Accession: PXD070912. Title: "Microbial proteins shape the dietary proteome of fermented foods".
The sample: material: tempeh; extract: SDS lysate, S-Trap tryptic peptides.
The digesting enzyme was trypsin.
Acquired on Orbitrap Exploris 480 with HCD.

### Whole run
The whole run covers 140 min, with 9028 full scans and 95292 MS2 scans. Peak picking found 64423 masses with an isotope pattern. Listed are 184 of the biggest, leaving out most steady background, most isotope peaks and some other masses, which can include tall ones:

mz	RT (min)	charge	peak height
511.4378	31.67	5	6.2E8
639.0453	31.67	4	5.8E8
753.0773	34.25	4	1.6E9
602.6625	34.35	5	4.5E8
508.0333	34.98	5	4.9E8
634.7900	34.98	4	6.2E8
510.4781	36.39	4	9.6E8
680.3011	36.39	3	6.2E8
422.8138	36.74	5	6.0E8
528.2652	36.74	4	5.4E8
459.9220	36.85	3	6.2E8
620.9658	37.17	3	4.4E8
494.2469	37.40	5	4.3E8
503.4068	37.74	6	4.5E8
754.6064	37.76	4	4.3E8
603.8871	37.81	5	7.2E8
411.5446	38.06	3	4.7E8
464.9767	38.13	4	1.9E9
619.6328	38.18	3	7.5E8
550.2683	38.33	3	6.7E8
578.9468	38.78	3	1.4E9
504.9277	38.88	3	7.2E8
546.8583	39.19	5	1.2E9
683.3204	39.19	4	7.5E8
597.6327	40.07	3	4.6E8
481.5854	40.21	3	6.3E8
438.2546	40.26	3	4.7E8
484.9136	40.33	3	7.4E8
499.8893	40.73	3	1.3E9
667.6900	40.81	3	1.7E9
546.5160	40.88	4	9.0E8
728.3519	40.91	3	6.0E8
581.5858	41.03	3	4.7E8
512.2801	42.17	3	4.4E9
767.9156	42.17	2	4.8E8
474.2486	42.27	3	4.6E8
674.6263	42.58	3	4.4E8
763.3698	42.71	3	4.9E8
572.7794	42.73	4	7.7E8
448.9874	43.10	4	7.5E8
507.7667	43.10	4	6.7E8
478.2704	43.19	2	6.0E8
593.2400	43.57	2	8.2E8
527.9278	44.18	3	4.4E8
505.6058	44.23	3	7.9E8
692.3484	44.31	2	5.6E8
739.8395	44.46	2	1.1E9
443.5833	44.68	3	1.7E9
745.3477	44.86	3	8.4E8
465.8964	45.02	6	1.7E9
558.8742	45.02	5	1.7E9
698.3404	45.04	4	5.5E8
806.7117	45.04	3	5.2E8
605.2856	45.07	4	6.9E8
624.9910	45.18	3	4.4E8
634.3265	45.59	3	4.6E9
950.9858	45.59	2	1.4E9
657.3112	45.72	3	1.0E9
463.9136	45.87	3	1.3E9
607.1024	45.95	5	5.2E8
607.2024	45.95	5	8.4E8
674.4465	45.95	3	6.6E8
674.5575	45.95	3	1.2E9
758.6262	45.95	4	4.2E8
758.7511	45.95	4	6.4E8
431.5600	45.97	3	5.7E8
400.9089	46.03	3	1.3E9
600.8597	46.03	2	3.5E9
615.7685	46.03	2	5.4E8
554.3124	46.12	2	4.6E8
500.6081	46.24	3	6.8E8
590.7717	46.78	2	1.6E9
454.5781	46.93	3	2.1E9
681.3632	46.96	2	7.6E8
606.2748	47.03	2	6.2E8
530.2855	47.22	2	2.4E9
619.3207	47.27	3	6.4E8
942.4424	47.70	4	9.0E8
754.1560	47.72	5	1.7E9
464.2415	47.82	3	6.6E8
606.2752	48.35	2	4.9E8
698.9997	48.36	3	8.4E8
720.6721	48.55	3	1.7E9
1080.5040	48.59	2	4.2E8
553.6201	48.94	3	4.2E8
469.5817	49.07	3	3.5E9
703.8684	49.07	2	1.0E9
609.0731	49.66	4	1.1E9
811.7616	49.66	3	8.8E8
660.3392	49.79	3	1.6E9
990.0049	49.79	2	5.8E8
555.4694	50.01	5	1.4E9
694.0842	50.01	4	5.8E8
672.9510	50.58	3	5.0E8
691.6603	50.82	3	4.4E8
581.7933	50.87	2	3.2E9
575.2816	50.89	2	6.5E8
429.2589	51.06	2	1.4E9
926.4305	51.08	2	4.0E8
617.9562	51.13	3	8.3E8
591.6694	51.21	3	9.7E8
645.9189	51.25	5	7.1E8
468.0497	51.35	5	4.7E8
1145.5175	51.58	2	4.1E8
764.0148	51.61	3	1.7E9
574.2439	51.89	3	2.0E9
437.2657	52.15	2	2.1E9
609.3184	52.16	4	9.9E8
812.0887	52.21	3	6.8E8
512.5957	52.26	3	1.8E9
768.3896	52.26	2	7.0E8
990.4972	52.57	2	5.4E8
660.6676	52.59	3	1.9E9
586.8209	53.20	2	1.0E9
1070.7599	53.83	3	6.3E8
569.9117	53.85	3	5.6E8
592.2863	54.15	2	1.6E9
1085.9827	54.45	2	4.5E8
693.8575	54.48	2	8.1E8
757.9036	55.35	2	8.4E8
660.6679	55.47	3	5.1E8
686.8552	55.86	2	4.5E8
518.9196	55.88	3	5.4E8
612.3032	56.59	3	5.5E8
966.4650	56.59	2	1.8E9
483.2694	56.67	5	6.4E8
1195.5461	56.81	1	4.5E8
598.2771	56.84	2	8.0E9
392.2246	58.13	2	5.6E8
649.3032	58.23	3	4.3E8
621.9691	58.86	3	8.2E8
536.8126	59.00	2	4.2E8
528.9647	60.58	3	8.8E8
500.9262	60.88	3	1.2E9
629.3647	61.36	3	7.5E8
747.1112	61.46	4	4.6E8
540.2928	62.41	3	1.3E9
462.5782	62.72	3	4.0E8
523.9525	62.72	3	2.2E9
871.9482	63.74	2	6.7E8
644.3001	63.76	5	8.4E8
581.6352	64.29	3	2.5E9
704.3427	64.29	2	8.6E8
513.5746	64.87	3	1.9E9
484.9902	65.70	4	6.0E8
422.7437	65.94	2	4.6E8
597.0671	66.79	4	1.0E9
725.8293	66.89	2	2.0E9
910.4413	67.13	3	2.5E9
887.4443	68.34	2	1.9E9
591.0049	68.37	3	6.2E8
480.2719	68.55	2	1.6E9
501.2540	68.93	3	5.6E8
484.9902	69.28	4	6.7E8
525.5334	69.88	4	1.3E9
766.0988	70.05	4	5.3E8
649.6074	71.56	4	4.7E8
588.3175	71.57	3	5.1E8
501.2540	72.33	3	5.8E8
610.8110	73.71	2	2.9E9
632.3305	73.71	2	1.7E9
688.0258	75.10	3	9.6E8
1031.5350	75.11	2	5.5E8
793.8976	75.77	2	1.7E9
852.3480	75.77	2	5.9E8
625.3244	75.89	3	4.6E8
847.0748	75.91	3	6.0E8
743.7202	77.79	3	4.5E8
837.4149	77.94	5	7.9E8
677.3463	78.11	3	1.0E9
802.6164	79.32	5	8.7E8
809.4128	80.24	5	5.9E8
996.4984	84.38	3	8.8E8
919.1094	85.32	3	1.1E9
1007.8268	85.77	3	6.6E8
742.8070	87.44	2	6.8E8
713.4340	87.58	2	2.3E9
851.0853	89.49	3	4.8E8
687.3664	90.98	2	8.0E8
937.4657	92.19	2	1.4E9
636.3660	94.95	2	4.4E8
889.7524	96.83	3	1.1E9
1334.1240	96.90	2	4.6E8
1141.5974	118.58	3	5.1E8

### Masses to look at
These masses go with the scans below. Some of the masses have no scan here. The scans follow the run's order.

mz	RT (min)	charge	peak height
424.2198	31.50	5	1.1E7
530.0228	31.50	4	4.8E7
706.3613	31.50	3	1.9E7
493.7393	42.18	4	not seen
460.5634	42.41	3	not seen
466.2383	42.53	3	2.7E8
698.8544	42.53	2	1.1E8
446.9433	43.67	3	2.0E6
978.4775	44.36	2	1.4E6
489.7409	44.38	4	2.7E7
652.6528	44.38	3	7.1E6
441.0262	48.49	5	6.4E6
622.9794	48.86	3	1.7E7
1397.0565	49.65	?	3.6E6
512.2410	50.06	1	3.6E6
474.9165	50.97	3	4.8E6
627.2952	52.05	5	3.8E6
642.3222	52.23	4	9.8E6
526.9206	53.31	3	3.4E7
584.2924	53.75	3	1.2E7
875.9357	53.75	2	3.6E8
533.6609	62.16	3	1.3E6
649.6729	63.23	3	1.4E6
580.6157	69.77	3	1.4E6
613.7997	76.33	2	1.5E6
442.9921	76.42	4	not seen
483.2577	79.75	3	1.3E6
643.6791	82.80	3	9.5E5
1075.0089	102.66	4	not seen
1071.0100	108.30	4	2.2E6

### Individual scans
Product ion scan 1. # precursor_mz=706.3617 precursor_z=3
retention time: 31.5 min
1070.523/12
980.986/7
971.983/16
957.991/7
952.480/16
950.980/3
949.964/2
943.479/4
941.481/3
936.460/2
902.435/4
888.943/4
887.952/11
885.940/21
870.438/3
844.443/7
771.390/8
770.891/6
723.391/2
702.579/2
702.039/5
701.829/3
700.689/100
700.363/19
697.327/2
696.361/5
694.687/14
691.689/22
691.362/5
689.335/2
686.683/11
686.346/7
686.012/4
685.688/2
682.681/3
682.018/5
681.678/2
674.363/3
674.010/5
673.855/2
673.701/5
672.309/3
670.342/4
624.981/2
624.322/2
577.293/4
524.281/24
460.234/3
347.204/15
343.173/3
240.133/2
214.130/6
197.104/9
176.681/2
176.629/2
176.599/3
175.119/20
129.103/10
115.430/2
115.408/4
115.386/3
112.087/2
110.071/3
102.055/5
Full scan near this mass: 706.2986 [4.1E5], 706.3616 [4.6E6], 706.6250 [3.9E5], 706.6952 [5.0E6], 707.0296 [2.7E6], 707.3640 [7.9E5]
Proposed peptides:
  GRESGGQVVAEKGRETETAR | almost certain
Peaks accounted for: y1 at 175.119, y3 at 347.204, y5 at 577.293, y8 2+ at 460.234, y9 2+ at 524.281, y11 2+ at 624.322, y12 2+ at 673.855, y13 2+ at 723.391, y16 2+ at 844.443, y17 2+ at 887.952, y18 2+ at 952.480, b2 at 214.130, b3 at 343.173, b7 at 672.309, b9 at 870.438, b10 at 941.481, b11 at 1070.523, b15 2+ at 770.891, b17 2+ at 885.940, b18 2+ at 936.460, b19 2+ at 971.983, y8-NH3 at 902.435, y18-H2O 2+ at 943.479, b2-NH3 at 197.104, p-H2O 3+ at 700.363, p-NH3 3+ at 700.689, Imm-E at 102.055, Imm-R-NH3 at 112.087, b15 2+ 13C at 771.390

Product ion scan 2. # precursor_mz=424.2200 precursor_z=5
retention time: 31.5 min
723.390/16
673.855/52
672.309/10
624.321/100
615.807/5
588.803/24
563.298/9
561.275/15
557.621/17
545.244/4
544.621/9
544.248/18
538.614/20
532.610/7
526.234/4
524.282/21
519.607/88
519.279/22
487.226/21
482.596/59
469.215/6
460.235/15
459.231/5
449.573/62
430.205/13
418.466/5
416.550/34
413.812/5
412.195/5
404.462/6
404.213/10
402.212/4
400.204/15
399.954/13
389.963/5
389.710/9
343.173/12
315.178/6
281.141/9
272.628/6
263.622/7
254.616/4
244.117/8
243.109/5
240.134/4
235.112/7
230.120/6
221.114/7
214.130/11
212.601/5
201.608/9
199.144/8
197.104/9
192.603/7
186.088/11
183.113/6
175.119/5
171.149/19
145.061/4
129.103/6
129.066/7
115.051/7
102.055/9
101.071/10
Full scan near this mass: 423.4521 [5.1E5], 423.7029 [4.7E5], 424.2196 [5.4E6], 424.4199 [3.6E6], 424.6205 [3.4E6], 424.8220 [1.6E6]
Same neutral mass as scan 1, in a different charge state and at about the same time. The peaks in common include that scan's b3, b7, y1, y8 2+, y9 2+, y11 2+, y12 2+ and y13 2+.
Proposed peptides:
  GRESGGQVVAEKGRETETAR | almost certain
Peaks accounted for: y1 at 175.119, y8 2+ at 460.235, y9 2+ at 524.282, y10 2+ at 588.803, y11 2+ at 624.321, y11 3+ at 416.550, y12 2+ at 673.855, y12 3+ at 449.573, y13 2+ at 723.390, y13 3+ at 482.596, y16 3+ at 563.298, b2 at 214.130, b3 at 343.173, b4 at 430.205, b5 at 487.226, b5 2+ at 244.117, b6 at 544.248, b6 2+ at 272.628, b7 at 672.309, y11-NH3 2+ at 615.807, b2-NH3 at 197.104, b4-H2O at 412.195, b5-H2O at 469.215, b5-H2O 2+ at 235.112, b6-H2O at 526.234, b6-H2O 2+ at 263.622, a3 at 315.178, a4 at 402.212, a5 at 459.231, internal GG at 115.051, internal SG at 145.061, internal VV-CO at 171.149, internal GQ at 186.088, internal VV at 199.144, internal GGQ at 243.109, Imm-Q at 101.071, Imm-E at 102.055

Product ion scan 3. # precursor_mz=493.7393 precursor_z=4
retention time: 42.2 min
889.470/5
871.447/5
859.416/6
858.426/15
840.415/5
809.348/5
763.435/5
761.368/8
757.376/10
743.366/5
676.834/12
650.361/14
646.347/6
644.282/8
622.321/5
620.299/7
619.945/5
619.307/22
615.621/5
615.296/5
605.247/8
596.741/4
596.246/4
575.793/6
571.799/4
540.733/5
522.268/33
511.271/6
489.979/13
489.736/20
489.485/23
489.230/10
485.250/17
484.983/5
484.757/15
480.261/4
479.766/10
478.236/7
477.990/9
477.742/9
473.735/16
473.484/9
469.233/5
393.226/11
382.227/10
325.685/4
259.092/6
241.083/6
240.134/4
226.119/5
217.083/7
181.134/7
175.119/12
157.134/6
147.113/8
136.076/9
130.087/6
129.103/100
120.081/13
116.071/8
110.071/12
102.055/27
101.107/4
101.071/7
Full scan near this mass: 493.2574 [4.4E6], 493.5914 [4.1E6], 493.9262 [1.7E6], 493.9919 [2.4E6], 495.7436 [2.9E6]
Proposed peptides:
  KM[Oxidation]KDTDSEEELKEAFR | almost certain
Peaks accounted for: y1 at 175.119, y3 at 393.226, y4 at 522.268, y5 at 650.361, y5 2+ at 325.685, y6 at 763.435, y6 2+ at 382.227, y8 2+ at 511.271, y9 2+ at 575.793, y10 2+ at 619.307, b5 at 620.299, b9 2+ at 540.733, b10 2+ at 605.247, b10-H2O 2+ at 596.246, b10-NH3 2+ at 596.741, a1 at 101.107, p-CH4SO 4+ at 477.742, p-H2O 4+ at 489.230, p-NH3 4+ at 489.485, Imm-E at 102.055, Imm-F at 120.081, p-CH4SO 4+ 13C at 477.990, p-CH4SO 4+ 13C2 at 478.236, p-NH3 4+ 13C at 489.736

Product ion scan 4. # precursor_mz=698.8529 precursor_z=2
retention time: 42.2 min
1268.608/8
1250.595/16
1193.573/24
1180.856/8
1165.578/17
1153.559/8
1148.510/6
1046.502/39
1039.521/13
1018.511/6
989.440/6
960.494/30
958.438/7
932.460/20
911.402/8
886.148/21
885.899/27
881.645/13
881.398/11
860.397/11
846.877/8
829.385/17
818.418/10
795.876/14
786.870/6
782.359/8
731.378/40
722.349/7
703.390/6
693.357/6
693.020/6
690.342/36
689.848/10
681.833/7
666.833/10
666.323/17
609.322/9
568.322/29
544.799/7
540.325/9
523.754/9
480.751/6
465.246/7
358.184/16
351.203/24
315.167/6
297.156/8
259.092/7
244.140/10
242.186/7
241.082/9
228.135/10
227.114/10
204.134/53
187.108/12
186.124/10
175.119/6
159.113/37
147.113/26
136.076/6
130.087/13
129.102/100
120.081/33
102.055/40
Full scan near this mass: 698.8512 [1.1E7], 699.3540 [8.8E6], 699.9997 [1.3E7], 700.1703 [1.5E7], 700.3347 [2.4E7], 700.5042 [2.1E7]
Proposed peptides:
  SRNPIYSNNFGK | almost certain
Peaks accounted for: y1 at 147.113, y2 at 204.134, y3 at 351.203, y4 at 465.246, y6 at 666.323, y7 at 829.385, y9 at 1039.521, y10 at 1153.559, b2 at 244.140, b3 at 358.184, b5 at 568.322, b6 at 731.378, b7 at 818.418, b8 at 932.460, b9 at 1046.502, b9 2+ at 523.754, b10 at 1193.573, b11 at 1250.595, y1-H2O at 129.102, y1-NH3 at 130.087, y2-H2O at 186.124, y2-NH3 at 187.108, b2-NH3 at 227.114, a5 at 540.325, a6 at 703.390, a9 at 1018.511, a10 at 1165.578, p-H2O 2+ at 689.848, p-NH3 2+ at 690.342, Imm-F at 120.081, Imm-Y at 136.076

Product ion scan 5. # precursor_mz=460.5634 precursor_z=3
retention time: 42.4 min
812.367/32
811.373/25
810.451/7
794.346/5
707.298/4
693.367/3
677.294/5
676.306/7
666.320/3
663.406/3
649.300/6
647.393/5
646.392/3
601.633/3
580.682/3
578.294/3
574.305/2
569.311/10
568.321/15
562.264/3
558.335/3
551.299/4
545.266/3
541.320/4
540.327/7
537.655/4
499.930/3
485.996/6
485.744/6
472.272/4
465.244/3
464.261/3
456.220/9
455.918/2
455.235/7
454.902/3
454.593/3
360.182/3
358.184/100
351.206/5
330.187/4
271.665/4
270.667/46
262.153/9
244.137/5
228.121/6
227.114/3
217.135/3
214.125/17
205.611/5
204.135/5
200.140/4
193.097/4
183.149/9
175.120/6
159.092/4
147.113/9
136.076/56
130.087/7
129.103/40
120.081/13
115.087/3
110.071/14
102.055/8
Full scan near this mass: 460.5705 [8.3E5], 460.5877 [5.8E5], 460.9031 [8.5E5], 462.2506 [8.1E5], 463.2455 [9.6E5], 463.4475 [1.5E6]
Relative to scan 4, this peptide measures about 17.02 Da lighter. Shared peaks include that scan's b2, b3, b5, y1, y2, y3 and y4. Shifted by that mass: that scan's y6 to 649.300, y7 to 812.367.
Proposed peptides:
  SRNPIYSN[Ammonia-loss]NFGK | about even
  SRNPIYSNN[Ammonia-loss]FGK | less likely
Fragments explained for the leading candidate: y1 at 147.113, y2 at 204.135, y3 at 351.206, y4 at 465.244, y5 at 562.264, y6 at 649.300, y7 at 812.367, b2 at 244.137, b3 at 358.184, b4 at 455.235, b4 2+ at 228.121, b5 at 568.321, y1-H2O at 129.103, y1-NH3 at 130.087, y7-H2O at 794.346, b2-NH3 at 227.114, b5-NH3 at 551.299, a3 at 330.187, a5 at 540.327, Imm-F at 120.081, Imm-Y at 136.076

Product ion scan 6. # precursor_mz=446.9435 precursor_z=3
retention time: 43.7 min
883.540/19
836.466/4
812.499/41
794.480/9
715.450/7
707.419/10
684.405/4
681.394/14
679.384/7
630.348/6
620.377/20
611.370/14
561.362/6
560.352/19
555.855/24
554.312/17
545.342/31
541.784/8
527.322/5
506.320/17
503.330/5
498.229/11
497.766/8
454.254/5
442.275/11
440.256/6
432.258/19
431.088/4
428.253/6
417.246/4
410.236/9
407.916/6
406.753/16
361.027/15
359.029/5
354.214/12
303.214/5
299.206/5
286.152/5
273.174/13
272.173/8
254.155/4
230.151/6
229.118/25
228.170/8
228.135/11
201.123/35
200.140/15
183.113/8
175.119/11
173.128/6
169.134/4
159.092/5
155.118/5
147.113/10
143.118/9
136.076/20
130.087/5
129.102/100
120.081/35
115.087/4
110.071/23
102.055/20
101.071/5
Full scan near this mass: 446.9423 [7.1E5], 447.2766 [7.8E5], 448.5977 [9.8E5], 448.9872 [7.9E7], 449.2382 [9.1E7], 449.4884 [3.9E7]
Proposed peptides:
  VEVKAPGIIERK | more likely than not
  VEVKAPGILERK | less likely
Fragments explained for the leading candidate: y1 at 147.113, y2 at 303.214, y3 at 432.258, y4 at 545.342, y4 2+ at 273.174, y6 at 715.450, y7 at 812.499, y7 2+ at 406.753, y8 at 883.540, y8 2+ at 442.275, y9 2+ at 506.320, y10 2+ at 555.855, y11 2+ at 620.377, b2 at 229.118, b5 at 527.322, b7 at 681.394, b8 at 794.480, y1-H2O at 129.102, y1-NH3 at 130.087, y11-H2O 2+ at 611.370, a2 at 201.123, internal KA at 200.140, internal VK at 228.170, internal ER at 286.152, internal VKA at 299.206, internal KAPG at 354.214, internal EVKA at 428.253, Imm-E at 102.055

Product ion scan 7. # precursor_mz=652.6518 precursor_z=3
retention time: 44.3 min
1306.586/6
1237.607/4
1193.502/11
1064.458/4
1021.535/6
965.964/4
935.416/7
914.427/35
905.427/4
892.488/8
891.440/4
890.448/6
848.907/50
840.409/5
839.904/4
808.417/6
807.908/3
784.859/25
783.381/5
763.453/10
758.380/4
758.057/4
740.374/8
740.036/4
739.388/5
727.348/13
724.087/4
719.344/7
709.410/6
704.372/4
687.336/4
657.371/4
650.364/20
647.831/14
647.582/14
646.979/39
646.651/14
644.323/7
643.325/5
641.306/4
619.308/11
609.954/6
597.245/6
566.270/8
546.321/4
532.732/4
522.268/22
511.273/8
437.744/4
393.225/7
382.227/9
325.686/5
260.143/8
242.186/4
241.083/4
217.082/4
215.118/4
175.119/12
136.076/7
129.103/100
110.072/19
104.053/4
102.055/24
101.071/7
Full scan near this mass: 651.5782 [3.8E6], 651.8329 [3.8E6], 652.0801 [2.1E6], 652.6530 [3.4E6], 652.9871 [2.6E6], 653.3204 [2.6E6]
Against scan 3, this peptide measures about 15.99 Da lighter. The peaks in common include that scan's y3, y4, y5, y5 2+, y6, y6 2+, y8 2+ and y10 2+. Moved by the same mass, divided by the ion's charge: that scan's b9 2+ to 532.732.
Proposed peptides:
  KMKDTDSEEELKEAFR | almost certain
Peaks accounted for: y1 at 175.119, y3 at 393.225, y4 at 522.268, y5 at 650.364, y5 2+ at 325.686, y6 at 763.453, y6 2+ at 382.227, y7 at 892.488, y8 at 1021.535, y8 2+ at 511.273, y10 at 1237.607, y10 2+ at 619.308, y12 2+ at 727.348, y13 2+ at 784.859, y14 2+ at 848.907, y14 3+ at 566.270, y15 2+ at 914.427, y15 3+ at 609.954, b2 at 260.143, b6 at 719.344, b8 at 935.416, b9 at 1064.458, b9 2+ at 532.732, b10 at 1193.502, b11 at 1306.586, y7-H2O 2+ at 437.744, y14-H2O 2+ at 839.904, y15-H2O 2+ at 905.427, p-H2O 3+ at 646.651, p-NH3 3+ at 646.979, internal DT at 217.082, internal LK at 242.186, Imm-E at 102.055, Imm-M at 104.053, y14-H2O 2+ 13C at 840.409

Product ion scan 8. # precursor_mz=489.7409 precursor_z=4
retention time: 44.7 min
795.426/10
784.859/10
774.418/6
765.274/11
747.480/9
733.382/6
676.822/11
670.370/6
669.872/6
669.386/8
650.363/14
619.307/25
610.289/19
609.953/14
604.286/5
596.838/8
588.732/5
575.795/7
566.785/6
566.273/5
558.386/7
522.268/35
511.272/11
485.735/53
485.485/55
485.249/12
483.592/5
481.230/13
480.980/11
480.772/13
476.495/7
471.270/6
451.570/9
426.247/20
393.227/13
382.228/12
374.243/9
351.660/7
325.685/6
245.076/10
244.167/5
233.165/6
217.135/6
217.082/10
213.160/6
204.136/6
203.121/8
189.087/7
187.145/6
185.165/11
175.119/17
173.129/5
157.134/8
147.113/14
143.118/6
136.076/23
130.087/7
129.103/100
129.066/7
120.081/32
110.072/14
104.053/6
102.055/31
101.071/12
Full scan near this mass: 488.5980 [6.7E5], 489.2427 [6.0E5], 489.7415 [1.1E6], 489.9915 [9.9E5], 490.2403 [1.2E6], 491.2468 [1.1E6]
The same neutral mass as scan 7, in a different charge state and at about the same time. Shared peaks include that scan's y5, y5 2+, y6 2+, y8 2+, y10 2+, y13 2+, y14 3+ and y15 3+.
Proposed peptides:
  KMKDTDSEEELKEAFR | almost certain
Peaks accounted for: y1 at 175.119, y3 at 393.227, y4 at 522.268, y5 at 650.363, y5 2+ at 325.685, y6 2+ at 382.228, y8 2+ at 511.272, y9 2+ at 575.795, y10 2+ at 619.307, y11 2+ at 676.822, y13 2+ at 784.859, y14 3+ at 566.273, y15 3+ at 609.953, y9-H2O 2+ at 566.785, b6-NH3 2+ at 351.660, p-NH3 4+ at 485.485, Imm-E at 102.055, Imm-M at 104.053, Imm-F at 120.081, p-NH3 4+ 13C at 485.735, y15 3+ 13C at 610.289

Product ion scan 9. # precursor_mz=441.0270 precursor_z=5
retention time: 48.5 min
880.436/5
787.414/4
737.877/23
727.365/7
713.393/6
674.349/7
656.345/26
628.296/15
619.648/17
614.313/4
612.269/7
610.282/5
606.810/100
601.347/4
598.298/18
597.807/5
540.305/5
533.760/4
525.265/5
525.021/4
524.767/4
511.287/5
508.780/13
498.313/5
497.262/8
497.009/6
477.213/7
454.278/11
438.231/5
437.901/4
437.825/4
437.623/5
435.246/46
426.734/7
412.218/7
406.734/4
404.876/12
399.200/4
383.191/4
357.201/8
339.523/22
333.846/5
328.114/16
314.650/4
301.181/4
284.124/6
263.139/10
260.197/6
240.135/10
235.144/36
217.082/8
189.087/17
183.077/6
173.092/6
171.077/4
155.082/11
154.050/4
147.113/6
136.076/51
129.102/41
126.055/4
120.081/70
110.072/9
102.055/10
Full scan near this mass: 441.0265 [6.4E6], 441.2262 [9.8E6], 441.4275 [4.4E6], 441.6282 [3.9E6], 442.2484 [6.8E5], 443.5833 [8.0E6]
Proposed peptides:
  SEKPGEVYVPRDENFGHLK | almost certain
Peaks accounted for: y1 at 147.113, y2 at 260.197, y4 at 454.278, y5 at 601.347, y5 2+ at 301.181, y10 2+ at 606.810, y10 3+ at 404.876, y11 2+ at 656.345, y11 3+ at 437.901, y12 2+ at 737.877, y13 2+ at 787.414, y15 2+ at 880.436, y16 3+ at 619.648, b2 at 217.082, b3 2+ at 173.092, b6 at 628.296, b6 2+ at 314.650, b7 at 727.365, y1-H2O at 129.102, y10-H2O 2+ at 597.807, y10-NH3 2+ at 598.298, b6-H2O at 610.282, a2 at 189.087, p-NH3 5+ at 437.623, internal PG at 155.082, internal VY-CO at 235.144, internal VY at 263.139, internal PGE at 284.124, internal PGEV at 383.191, internal EKPG at 412.218, Imm-E at 102.055, Imm-H at 110.072, Imm-F at 120.081, Imm-Y at 136.076, p-NH3 5+ 13C at 437.825, y11 3+ 13C at 438.231

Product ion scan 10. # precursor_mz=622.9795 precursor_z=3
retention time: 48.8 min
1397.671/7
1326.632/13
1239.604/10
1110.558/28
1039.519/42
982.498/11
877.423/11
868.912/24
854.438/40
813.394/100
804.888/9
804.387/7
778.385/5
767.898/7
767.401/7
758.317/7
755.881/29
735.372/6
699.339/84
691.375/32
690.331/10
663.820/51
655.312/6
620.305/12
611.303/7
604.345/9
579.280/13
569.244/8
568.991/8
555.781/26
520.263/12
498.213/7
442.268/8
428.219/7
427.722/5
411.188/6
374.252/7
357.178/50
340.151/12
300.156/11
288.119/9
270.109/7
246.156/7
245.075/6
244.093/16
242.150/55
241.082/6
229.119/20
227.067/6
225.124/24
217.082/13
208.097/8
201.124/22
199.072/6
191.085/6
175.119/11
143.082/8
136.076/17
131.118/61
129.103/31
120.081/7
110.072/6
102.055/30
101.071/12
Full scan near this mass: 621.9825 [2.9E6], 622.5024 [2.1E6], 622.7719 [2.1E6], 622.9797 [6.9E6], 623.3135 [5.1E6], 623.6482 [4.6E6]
Proposed peptides:
  LQDIASEAGQYSTEKAR | almost certain
Peaks accounted for: y1 at 175.119, y2 at 246.156, y3 at 374.252, y5 at 604.345, y6 at 691.375, y7 at 854.438, y7 2+ at 427.722, y8 at 982.498, y9 at 1039.519, y9 2+ at 520.263, y10 at 1110.558, y10 2+ at 555.781, y11 at 1239.604, y11 2+ at 620.305, y12 at 1326.632, y12 2+ at 663.820, y13 at 1397.671, y13 2+ at 699.339, y14 2+ at 755.881, y15 2+ at 813.394, y16 2+ at 877.423, b2 at 242.150, b3 at 357.178, y12-NH3 2+ at 655.312, y13-H2O 2+ at 690.331, y15-H2O 2+ at 804.387, y15-NH3 2+ at 804.888, y16-NH3 2+ at 868.912, b2-NH3 at 225.124, b3-NH3 at 340.151, b6-NH3 at 611.303, internal SE-H2O at 199.072, internal DI-CO at 201.124, internal SE at 217.082, internal DI at 229.119, internal QD at 244.093, internal ASE-H2O at 270.109, internal ASE at 288.119, internal DIA at 300.156, Imm-Q at 101.071, Imm-E at 102.055, Imm-Y at 136.076

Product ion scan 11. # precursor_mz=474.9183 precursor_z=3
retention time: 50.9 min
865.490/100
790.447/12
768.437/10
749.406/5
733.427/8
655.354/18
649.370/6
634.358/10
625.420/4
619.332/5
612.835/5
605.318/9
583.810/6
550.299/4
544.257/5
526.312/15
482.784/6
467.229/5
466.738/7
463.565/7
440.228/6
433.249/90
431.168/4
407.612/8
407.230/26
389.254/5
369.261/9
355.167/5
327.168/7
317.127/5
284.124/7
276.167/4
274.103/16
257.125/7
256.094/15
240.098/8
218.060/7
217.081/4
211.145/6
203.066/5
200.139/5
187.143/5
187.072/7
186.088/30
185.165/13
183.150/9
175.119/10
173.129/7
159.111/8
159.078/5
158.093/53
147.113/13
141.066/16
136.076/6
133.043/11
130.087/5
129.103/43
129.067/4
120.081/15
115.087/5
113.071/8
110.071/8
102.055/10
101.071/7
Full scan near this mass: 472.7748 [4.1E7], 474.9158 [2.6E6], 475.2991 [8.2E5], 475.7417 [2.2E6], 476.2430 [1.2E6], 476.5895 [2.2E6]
Proposed peptides:
  NAADSVPLEHITR | almost certain
Peaks accounted for: y1 at 175.119, y2 at 276.167, y3 at 389.254, y4 at 526.312, y5 at 655.354, y6 at 768.437, y7 at 865.490, y7 2+ at 433.249, y8 2+ at 482.784, y10 2+ at 583.810, y11 2+ at 619.332, b2 at 186.088, b3 at 257.125, b3-NH3 at 240.098, a2 at 158.093, internal AD-CO at 159.078, internal PL-CO at 183.150, internal AD at 187.072, internal DS at 203.066, internal PL at 211.145, internal ADS-H2O at 256.094, internal ADS at 274.103, Imm-E at 102.055, Imm-H at 110.071
Probable co-eluting peptide: C[Carbamidomethyl]GVNLPYK/2 at m/z 475.74, with y1 at 147.113, b2 at 218.060, b3 at 317.127, y3 at 407.230, b5 at 544.257, y5 at 634.358, y6 at 733.427, y7 at 790.447

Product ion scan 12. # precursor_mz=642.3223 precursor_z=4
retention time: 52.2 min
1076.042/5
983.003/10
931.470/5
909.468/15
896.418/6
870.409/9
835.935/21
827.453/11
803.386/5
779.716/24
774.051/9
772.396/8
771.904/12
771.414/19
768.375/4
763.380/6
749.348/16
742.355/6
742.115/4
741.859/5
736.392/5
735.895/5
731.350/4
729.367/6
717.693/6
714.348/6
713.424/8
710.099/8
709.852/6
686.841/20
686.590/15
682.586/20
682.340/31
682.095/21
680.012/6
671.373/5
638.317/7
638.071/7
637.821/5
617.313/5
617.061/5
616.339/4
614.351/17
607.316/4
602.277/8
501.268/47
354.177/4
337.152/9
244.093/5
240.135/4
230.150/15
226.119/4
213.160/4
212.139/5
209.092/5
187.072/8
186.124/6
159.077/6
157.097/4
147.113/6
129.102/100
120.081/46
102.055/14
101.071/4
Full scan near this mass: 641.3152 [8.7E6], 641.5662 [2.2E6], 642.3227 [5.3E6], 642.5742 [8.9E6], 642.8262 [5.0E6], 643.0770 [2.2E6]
Proposed peptides:
  TKGEGEFFEAEKEEKNVLPQEK | almost certain
Peaks accounted for: y1 at 147.113, y4 at 501.268, y5 at 614.351, y6 at 713.424, y11 2+ at 671.373, y12 2+ at 735.895, y13 2+ at 771.414, y14 2+ at 835.935, y15 2+ at 909.468, y16 2+ at 983.003, y18 2+ at 1076.042, y18 3+ at 717.693, y20 3+ at 779.716, y21 4+ at 617.061, b2 at 230.150, b6 at 602.277, b7 at 749.348, b8 at 896.418, b15 2+ at 870.409, y1-H2O at 129.102, b2-H2O at 212.139, p-H2O 4+ at 637.821, p-NH3 4+ at 638.071, internal GE-CO at 159.077, internal KG at 186.124, internal GE at 187.072, internal VL at 213.160, internal PQ at 226.119, internal GEG at 244.093, Imm-Q at 101.071, Imm-E at 102.055, Imm-F at 120.081, y21 4+ 13C at 617.313, p-NH3 4+ 13C at 638.317, y12 2+ 13C at 736.392

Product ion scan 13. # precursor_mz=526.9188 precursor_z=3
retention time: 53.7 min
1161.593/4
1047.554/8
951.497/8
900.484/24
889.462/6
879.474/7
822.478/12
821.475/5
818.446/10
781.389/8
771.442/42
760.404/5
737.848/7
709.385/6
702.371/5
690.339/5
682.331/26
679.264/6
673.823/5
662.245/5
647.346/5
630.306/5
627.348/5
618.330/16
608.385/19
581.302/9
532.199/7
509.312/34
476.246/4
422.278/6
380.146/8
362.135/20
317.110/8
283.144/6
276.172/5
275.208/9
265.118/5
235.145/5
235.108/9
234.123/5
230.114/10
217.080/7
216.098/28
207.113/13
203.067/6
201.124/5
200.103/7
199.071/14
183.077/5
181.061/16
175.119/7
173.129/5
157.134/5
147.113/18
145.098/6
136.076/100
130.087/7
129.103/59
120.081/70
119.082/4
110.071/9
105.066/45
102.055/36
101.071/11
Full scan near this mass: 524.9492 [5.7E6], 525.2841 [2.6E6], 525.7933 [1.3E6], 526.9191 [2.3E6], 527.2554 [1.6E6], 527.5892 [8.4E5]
Proposed peptides: not identified

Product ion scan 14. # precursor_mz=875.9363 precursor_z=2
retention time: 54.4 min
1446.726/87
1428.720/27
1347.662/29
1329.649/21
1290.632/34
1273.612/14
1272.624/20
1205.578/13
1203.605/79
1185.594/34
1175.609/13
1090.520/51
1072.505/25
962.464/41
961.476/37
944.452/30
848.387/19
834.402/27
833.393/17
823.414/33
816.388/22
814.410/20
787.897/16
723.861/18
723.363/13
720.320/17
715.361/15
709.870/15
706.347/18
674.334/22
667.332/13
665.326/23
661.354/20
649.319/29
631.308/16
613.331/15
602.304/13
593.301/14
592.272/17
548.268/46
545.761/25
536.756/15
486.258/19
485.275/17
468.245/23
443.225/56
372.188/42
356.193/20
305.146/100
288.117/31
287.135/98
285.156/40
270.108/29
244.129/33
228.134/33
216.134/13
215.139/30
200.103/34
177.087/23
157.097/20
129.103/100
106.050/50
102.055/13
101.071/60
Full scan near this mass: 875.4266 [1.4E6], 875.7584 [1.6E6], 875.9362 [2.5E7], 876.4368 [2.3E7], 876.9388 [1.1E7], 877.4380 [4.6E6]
Proposed peptides:
  EIKDYGQQQISGVQAS | almost certain
Peaks accounted for: y1 at 106.050, y2 at 177.087, y3 at 305.146, y6 at 548.268, y7 at 661.354, b4 at 486.258, b5 at 649.319, b6 at 706.347, b7 at 834.402, b8 at 962.464, b9 at 1090.520, b9 2+ at 545.761, b10 at 1203.605, b10 2+ at 602.304, b11 at 1290.632, b12 at 1347.662, b12 2+ at 674.334, b13 at 1446.726, b13 2+ at 723.861, b14 2+ at 787.897, b15 2+ at 823.414, y3-H2O at 287.135, y3-NH3 at 288.117, y5-H2O at 443.225, b4-H2O at 468.245, b5-H2O at 631.308, b7-H2O at 816.388, b8-H2O at 944.452, b9-H2O at 1072.505, b9-H2O 2+ at 536.756, b10-H2O at 1185.594, b10-H2O 2+ at 593.301, b11-H2O at 1272.624, b11-NH3 at 1273.612, b12-H2O at 1329.649, b12-H2O 2+ at 665.326, b13-H2O at 1428.720, b13-NH3 2+ at 715.361, b15-H2O 2+ at 814.410, a1 at 102.055, a2 at 215.139, a10 at 1175.609, internal GV-CO at 129.103, internal GV at 157.097, internal QA at 200.103, internal KD-CO at 216.134, internal VQ at 228.134, internal KD at 244.129, internal GVQ at 285.156, internal GVQA at 356.193, internal SGVQ at 372.188, Imm-Q at 101.071

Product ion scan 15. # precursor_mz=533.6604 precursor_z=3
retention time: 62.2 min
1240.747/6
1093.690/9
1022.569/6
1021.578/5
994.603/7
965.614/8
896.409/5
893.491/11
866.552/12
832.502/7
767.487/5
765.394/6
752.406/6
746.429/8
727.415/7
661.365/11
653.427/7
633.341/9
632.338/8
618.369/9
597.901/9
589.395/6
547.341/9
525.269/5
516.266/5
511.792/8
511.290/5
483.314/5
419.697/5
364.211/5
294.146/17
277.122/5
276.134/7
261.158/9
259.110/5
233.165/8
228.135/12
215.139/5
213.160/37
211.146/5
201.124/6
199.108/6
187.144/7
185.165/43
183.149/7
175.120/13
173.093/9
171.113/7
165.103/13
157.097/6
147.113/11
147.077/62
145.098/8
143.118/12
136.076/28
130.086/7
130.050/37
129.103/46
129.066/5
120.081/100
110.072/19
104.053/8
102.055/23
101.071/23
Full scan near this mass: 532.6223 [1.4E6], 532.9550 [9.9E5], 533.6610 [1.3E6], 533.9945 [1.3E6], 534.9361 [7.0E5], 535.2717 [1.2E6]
Proposed peptides:
  LVVSKNKPLVVQFQ | more likely than not
Peaks accounted for: y1 at 147.077, y2 at 294.146, b2 at 213.160, b8 at 866.552, b11 2+ at 589.395, b12 2+ at 653.427, y1-H2O at 129.066, y1-NH3 at 130.050, y2-H2O at 276.134, y2-NH3 at 277.122, a2 at 185.165, Imm-Q at 101.071, Imm-F at 120.081

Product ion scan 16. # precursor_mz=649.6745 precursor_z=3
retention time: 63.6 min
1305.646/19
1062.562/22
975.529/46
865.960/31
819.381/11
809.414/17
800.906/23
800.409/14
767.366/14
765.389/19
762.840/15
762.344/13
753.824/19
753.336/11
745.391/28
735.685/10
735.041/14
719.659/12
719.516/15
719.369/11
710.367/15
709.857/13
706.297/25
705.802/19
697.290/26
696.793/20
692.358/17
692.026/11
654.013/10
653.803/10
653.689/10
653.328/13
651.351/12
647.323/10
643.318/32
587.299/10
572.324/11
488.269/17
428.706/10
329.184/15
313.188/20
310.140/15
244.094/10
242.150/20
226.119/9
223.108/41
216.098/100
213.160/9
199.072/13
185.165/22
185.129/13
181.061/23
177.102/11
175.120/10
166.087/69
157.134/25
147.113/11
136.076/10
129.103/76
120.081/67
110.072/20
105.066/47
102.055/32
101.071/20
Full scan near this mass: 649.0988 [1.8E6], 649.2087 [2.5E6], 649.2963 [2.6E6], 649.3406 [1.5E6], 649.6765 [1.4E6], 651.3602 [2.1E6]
Proposed peptides:
  SQLQAIDQSPLNFDNKK via the M+1 peak | almost certain
Peaks accounted for: y1 at 147.113, y5 at 651.351, y6 at 765.389, y8 at 975.529, y8 2+ at 488.269, y9 at 1062.562, y11 at 1305.646, y11 2+ at 653.328, y13 2+ at 745.391, y14 2+ at 809.414, y15 2+ at 865.960, b2 at 216.098, b3 at 329.184, y1-H2O at 129.103, y10-NH3 2+ at 587.299, y14-H2O 2+ at 800.409, y14-NH3 2+ at 800.906, b2-NH3 at 199.072, internal LQA at 313.188, Imm-Q at 101.071, Imm-F at 120.081

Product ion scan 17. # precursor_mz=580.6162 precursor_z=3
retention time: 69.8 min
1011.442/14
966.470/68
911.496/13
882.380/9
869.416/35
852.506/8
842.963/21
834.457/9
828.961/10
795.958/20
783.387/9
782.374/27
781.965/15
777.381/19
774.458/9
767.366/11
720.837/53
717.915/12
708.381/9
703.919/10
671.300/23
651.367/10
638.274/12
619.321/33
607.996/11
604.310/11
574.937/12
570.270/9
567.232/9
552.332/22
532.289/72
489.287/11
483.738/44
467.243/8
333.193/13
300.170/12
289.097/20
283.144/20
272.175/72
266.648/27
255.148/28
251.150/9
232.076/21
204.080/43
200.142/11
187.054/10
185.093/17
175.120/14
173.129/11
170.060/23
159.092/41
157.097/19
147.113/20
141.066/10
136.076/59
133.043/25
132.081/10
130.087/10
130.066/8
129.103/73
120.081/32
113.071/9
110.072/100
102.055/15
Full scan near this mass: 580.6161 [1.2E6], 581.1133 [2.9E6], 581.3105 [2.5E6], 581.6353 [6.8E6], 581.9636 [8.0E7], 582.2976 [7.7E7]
Proposed peptides:
  WIVSDKEDYN[Deamidated]GVWK | almost certain
Peaks accounted for: y1 at 147.113, y2 at 333.193, y4 at 489.287, y5 at 604.310, y6 at 767.366, y8 at 1011.442, y9 2+ at 570.270, y11 2+ at 671.300, y12 2+ at 720.837, y13 2+ at 777.381, b2 at 300.170, y1-H2O at 129.103, y1-NH3 at 130.087, a2 at 272.175, p-NH3 3+ at 574.937, Imm-E at 102.055, Imm-Y at 136.076, Imm-W at 159.092

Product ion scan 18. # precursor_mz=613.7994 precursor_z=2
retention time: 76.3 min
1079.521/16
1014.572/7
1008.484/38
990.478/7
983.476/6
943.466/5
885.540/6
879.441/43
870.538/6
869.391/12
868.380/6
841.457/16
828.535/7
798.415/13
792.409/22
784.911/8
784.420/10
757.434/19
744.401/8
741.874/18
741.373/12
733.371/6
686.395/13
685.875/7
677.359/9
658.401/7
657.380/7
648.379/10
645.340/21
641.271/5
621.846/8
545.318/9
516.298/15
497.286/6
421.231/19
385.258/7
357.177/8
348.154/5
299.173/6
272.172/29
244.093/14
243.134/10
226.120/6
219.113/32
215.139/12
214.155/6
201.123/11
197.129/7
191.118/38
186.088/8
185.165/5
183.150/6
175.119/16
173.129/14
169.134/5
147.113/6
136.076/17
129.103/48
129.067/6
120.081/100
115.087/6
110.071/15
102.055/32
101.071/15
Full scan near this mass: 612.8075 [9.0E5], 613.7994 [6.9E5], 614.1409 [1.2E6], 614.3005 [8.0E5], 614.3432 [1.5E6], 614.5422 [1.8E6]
Proposed peptides:
  FAESFEMIPR | almost certain
Peaks accounted for: y1 at 175.119, y2 at 272.172, y3 at 385.258, y4 at 516.298, y5 at 645.340, y6 at 792.409, y7 at 879.441, y8 at 1008.484, y9 at 1079.521, b2 at 219.113, b3 at 348.154, y8-H2O at 990.478, a2 at 191.118, Imm-E at 102.055, Imm-F at 120.081

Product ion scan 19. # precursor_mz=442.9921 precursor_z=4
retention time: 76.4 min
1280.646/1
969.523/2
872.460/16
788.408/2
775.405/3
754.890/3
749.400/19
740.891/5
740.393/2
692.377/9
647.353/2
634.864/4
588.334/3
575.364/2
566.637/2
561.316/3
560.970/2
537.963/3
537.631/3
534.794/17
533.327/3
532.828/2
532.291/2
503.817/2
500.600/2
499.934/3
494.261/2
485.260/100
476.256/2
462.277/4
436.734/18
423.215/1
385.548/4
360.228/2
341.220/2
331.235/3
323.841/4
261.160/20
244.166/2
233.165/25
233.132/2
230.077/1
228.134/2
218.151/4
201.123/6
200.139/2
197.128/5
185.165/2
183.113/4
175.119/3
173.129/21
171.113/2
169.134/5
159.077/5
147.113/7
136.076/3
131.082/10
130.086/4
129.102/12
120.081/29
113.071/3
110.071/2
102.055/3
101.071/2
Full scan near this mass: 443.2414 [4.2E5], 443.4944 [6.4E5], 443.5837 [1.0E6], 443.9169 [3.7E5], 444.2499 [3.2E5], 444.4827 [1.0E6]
Proposed peptides:
  ASLNDFDRFKIMLAK | almost certain
Peaks accounted for: y1 at 147.113, y2 at 218.151, y3 at 331.235, y4 at 462.277, y5 at 575.364, y8 2+ at 503.817, y10 2+ at 634.864, y11 2+ at 692.377, y12 2+ at 749.400, y12 3+ at 499.934, y13 3+ at 537.631, y14 3+ at 566.637, b2 at 159.077, y1-H2O at 129.102, y1-NH3 at 130.086, y2-H2O at 200.139, y2-NH3 at 201.123, y12-H2O 2+ at 740.393, y12-NH3 2+ at 740.891, a2 at 131.082, a3 at 244.166, Imm-F at 120.081, y13 3+ 13C at 537.963

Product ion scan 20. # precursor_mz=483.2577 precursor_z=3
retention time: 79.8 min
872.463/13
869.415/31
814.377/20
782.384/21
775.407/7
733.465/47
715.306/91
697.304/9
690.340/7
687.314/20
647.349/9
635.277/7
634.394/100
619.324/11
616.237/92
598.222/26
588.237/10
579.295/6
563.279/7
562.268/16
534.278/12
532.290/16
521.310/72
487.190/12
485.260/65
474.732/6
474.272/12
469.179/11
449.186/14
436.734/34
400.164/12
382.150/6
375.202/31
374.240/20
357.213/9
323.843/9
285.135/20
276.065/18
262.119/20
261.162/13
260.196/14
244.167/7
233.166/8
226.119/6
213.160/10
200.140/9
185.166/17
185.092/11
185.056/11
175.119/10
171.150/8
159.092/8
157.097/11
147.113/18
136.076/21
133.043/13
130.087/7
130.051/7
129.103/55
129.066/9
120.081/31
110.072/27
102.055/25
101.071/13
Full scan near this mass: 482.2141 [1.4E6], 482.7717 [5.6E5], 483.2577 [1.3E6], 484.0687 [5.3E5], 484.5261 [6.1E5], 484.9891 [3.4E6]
Proposed peptides:
  HFDSEVVLFNIK | almost certain
Peaks accounted for: y1 at 147.113, y2 at 260.196, y3 at 374.240, y4 at 521.310, y4 2+ at 261.162, y5 at 634.394, y6 at 733.465, b2 at 285.135, b3 at 400.164, b4 at 487.190, b5 at 616.237, b6 at 715.306, b7 at 814.377, y1-H2O at 129.103, y1-NH3 at 130.087, y3-NH3 at 357.213, b3-H2O at 382.150, b4-H2O at 469.179, b5-H2O at 598.222, a6 at 687.314, internal VL-CO at 185.166, internal VL at 213.160, internal FN at 262.119, internal LFN at 375.202, internal VLFN at 474.272, Imm-E at 102.055, Imm-H at 110.072, Imm-F at 120.081

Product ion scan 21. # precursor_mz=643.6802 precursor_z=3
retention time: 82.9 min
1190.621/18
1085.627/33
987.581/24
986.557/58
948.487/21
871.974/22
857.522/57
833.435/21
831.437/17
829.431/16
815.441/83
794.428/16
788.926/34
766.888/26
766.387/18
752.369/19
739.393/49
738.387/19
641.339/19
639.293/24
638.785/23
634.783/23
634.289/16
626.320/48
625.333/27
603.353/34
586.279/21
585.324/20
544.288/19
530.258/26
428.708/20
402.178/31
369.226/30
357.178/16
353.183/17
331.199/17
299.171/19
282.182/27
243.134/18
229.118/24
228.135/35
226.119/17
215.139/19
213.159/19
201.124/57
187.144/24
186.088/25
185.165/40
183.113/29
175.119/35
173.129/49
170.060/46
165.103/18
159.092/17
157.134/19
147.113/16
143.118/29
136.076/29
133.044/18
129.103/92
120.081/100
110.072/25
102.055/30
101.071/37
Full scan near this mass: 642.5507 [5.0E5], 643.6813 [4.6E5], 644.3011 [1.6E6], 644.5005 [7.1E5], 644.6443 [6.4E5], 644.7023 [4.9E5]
Proposed peptides:
  [Gln->pyro-Glu]-QLGAVERPLDQLQEPPR | highly likely
Peaks accounted for: y1 at 175.119, y3 at 369.226, y12 2+ at 739.393, y13 2+ at 788.926, b4 at 353.183, b11 at 1190.621, b15 2+ at 829.431, y14-H2O 2+ at 815.441, Imm-Q at 101.071, Imm-E at 102.055

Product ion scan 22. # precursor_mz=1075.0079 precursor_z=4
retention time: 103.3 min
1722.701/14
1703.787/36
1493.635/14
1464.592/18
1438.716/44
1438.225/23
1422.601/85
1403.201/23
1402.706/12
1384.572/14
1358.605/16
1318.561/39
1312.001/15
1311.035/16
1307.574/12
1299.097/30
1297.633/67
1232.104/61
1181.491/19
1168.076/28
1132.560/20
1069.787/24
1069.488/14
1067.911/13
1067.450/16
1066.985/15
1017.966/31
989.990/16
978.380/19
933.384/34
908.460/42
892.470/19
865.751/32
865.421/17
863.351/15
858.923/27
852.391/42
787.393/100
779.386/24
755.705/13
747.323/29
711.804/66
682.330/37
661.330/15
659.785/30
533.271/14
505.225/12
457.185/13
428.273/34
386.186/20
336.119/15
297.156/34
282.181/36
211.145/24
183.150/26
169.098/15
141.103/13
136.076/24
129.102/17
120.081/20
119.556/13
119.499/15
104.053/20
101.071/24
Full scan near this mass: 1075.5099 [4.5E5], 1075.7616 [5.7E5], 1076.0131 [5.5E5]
Proposed peptides:
  RPQGQDPIKYGDVFDVYGDLAQMPIAPEDAAM[Oxidation]MQSAEAR | about even
  RPQGQDPIKYGDVFDVYGDLAQMPIAPEDAAMM[Oxidation]QSAEAR | about even
Fragments explained for the leading candidate: y5 at 533.271, y6 at 661.330, y13 at 1422.601, y13 2+ at 711.804, y14 at 1493.635, y14 2+ at 747.323, y16 at 1703.787, y16 2+ at 852.391, b6 at 682.330, b7 at 779.386, b8 at 892.470, b15 2+ at 858.923, b16 2+ at 908.460, b17 2+ at 989.990, b20 2+ at 1132.560, b21 2+ at 1168.076, b22 2+ at 1232.104, b23 2+ at 1297.633, b23 3+ at 865.421, b25 2+ at 1402.706, b26 2+ at 1438.225, y13-CH4SO at 1358.605, internal AP-CO at 141.103, internal AP at 169.098, internal PI-CO at 183.150, internal PI at 211.145, internal PIA at 282.181, internal YGD at 336.119, Imm-Q at 101.071, Imm-M at 104.053, Imm-F at 120.081, Imm-Y at 136.076, b23 3+ 13C at 865.751, b25 2+ 13C at 1403.201, b26 2+ 13C at 1438.716

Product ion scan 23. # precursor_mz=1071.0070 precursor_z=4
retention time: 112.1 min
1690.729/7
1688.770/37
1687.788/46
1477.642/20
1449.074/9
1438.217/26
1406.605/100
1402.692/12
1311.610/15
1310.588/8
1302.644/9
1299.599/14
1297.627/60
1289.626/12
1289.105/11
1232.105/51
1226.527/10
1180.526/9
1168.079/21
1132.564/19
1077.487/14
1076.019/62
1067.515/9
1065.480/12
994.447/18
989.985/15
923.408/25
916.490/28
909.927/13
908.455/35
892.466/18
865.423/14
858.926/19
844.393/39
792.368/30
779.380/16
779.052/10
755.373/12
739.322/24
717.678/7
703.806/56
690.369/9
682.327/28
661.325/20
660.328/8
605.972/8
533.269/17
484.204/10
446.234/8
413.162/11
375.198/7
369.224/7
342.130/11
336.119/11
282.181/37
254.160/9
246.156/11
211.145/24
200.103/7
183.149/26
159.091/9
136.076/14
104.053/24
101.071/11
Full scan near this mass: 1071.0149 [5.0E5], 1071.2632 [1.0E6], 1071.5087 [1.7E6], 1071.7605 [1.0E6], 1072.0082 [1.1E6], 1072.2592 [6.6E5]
Proposed peptides:
  RPQGQDPIKYGDVFDVYGDLAQMPIAPEDAAMMQSAEAR | almost certain
Peaks accounted for: y2 at 246.156, y3 at 375.198, y4 at 446.234, y5 at 533.269, y6 at 661.325, y7 at 792.368, y8 at 923.408, y9 at 994.447, y10 at 1065.480, y11 at 1180.526, y13 at 1406.605, y13 2+ at 703.806, y14 at 1477.642, y14 2+ at 739.322, y16 at 1687.788, y16 2+ at 844.393, y17 2+ at 909.927, b2 at 254.160, b6 at 682.327, b7 at 779.380, b8 at 892.466, b15 2+ at 858.926, b16 2+ at 908.455, b16 3+ at 605.972, b17 2+ at 989.985, b17 3+ at 660.328, b19 2+ at 1076.019, b19 3+ at 717.678, b20 2+ at 1132.564, b20 3+ at 755.373, b21 2+ at 1168.079, b21 3+ at 779.052, b22 2+ at 1232.105, b23 2+ at 1297.627, b23 3+ at 865.423, b25 2+ at 1402.692, b26 2+ at 1438.217, b19-NH3 2+ at 1067.515, b23-NH3 2+ at 1289.105, internal PI-CO at 183.149, internal AQ at 200.103, internal PI at 211.145, internal PIA at 282.181, internal YGD at 336.119, internal PED at 342.130, internal PEDAA at 484.204, Imm-Q at 101.071, Imm-M at 104.053, Imm-Y at 136.076

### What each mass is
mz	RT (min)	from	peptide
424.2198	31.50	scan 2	GRESGGQVVAEKGRETETAR
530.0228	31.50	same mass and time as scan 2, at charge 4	GRESGGQVVAEKGRETETAR
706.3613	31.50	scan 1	GRESGGQVVAEKGRETETAR
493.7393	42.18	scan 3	KM[Oxidation]KDTDSEEELKEAFR
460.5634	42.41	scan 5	SRNPIYSN[Ammonia-loss]NFGK (uncertain)
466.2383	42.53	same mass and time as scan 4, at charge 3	SRNPIYSNNFGK
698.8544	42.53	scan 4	SRNPIYSNNFGK
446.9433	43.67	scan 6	VEVKAPGIIERK (I or L uncertain)
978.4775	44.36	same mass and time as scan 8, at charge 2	KMKDTDSEEELKEAFR
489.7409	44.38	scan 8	KMKDTDSEEELKEAFR
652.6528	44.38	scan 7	KMKDTDSEEELKEAFR
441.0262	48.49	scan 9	SEKPGEVYVPRDENFGHLK
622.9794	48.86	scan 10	LQDIASEAGQYSTEKAR
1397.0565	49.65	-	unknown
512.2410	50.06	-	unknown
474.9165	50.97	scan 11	NAADSVPLEHITR
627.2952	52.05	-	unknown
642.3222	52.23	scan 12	TKGEGEFFEAEKEEKNVLPQEK
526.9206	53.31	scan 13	unknown
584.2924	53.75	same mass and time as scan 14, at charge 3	EIKDYGQQQISGVQAS
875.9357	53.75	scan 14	EIKDYGQQQISGVQAS
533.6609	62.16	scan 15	LVVSKNKPLVVQFQ (uncertain)
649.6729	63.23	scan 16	SQLQAIDQSPLNFDNKK via the M+1 peak
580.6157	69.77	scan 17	WIVSDKEDYN[Deamidated]GVWK
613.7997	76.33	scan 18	FAESFEMIPR
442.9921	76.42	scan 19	ASLNDFDRFKIMLAK
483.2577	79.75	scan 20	HFDSEVVLFNIK
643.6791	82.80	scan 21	[Gln->pyro-Glu]-QLGAVERPLDQLQEPPR
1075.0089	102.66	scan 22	RPQGQDPIKYGDVFDVYGDLAQMPIAPEDAAM[Oxidation]MQSAEAR (site uncertain)
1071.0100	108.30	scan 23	RPQGQDPIKYGDVFDVYGDLAQMPIAPEDAAMMQSAEAR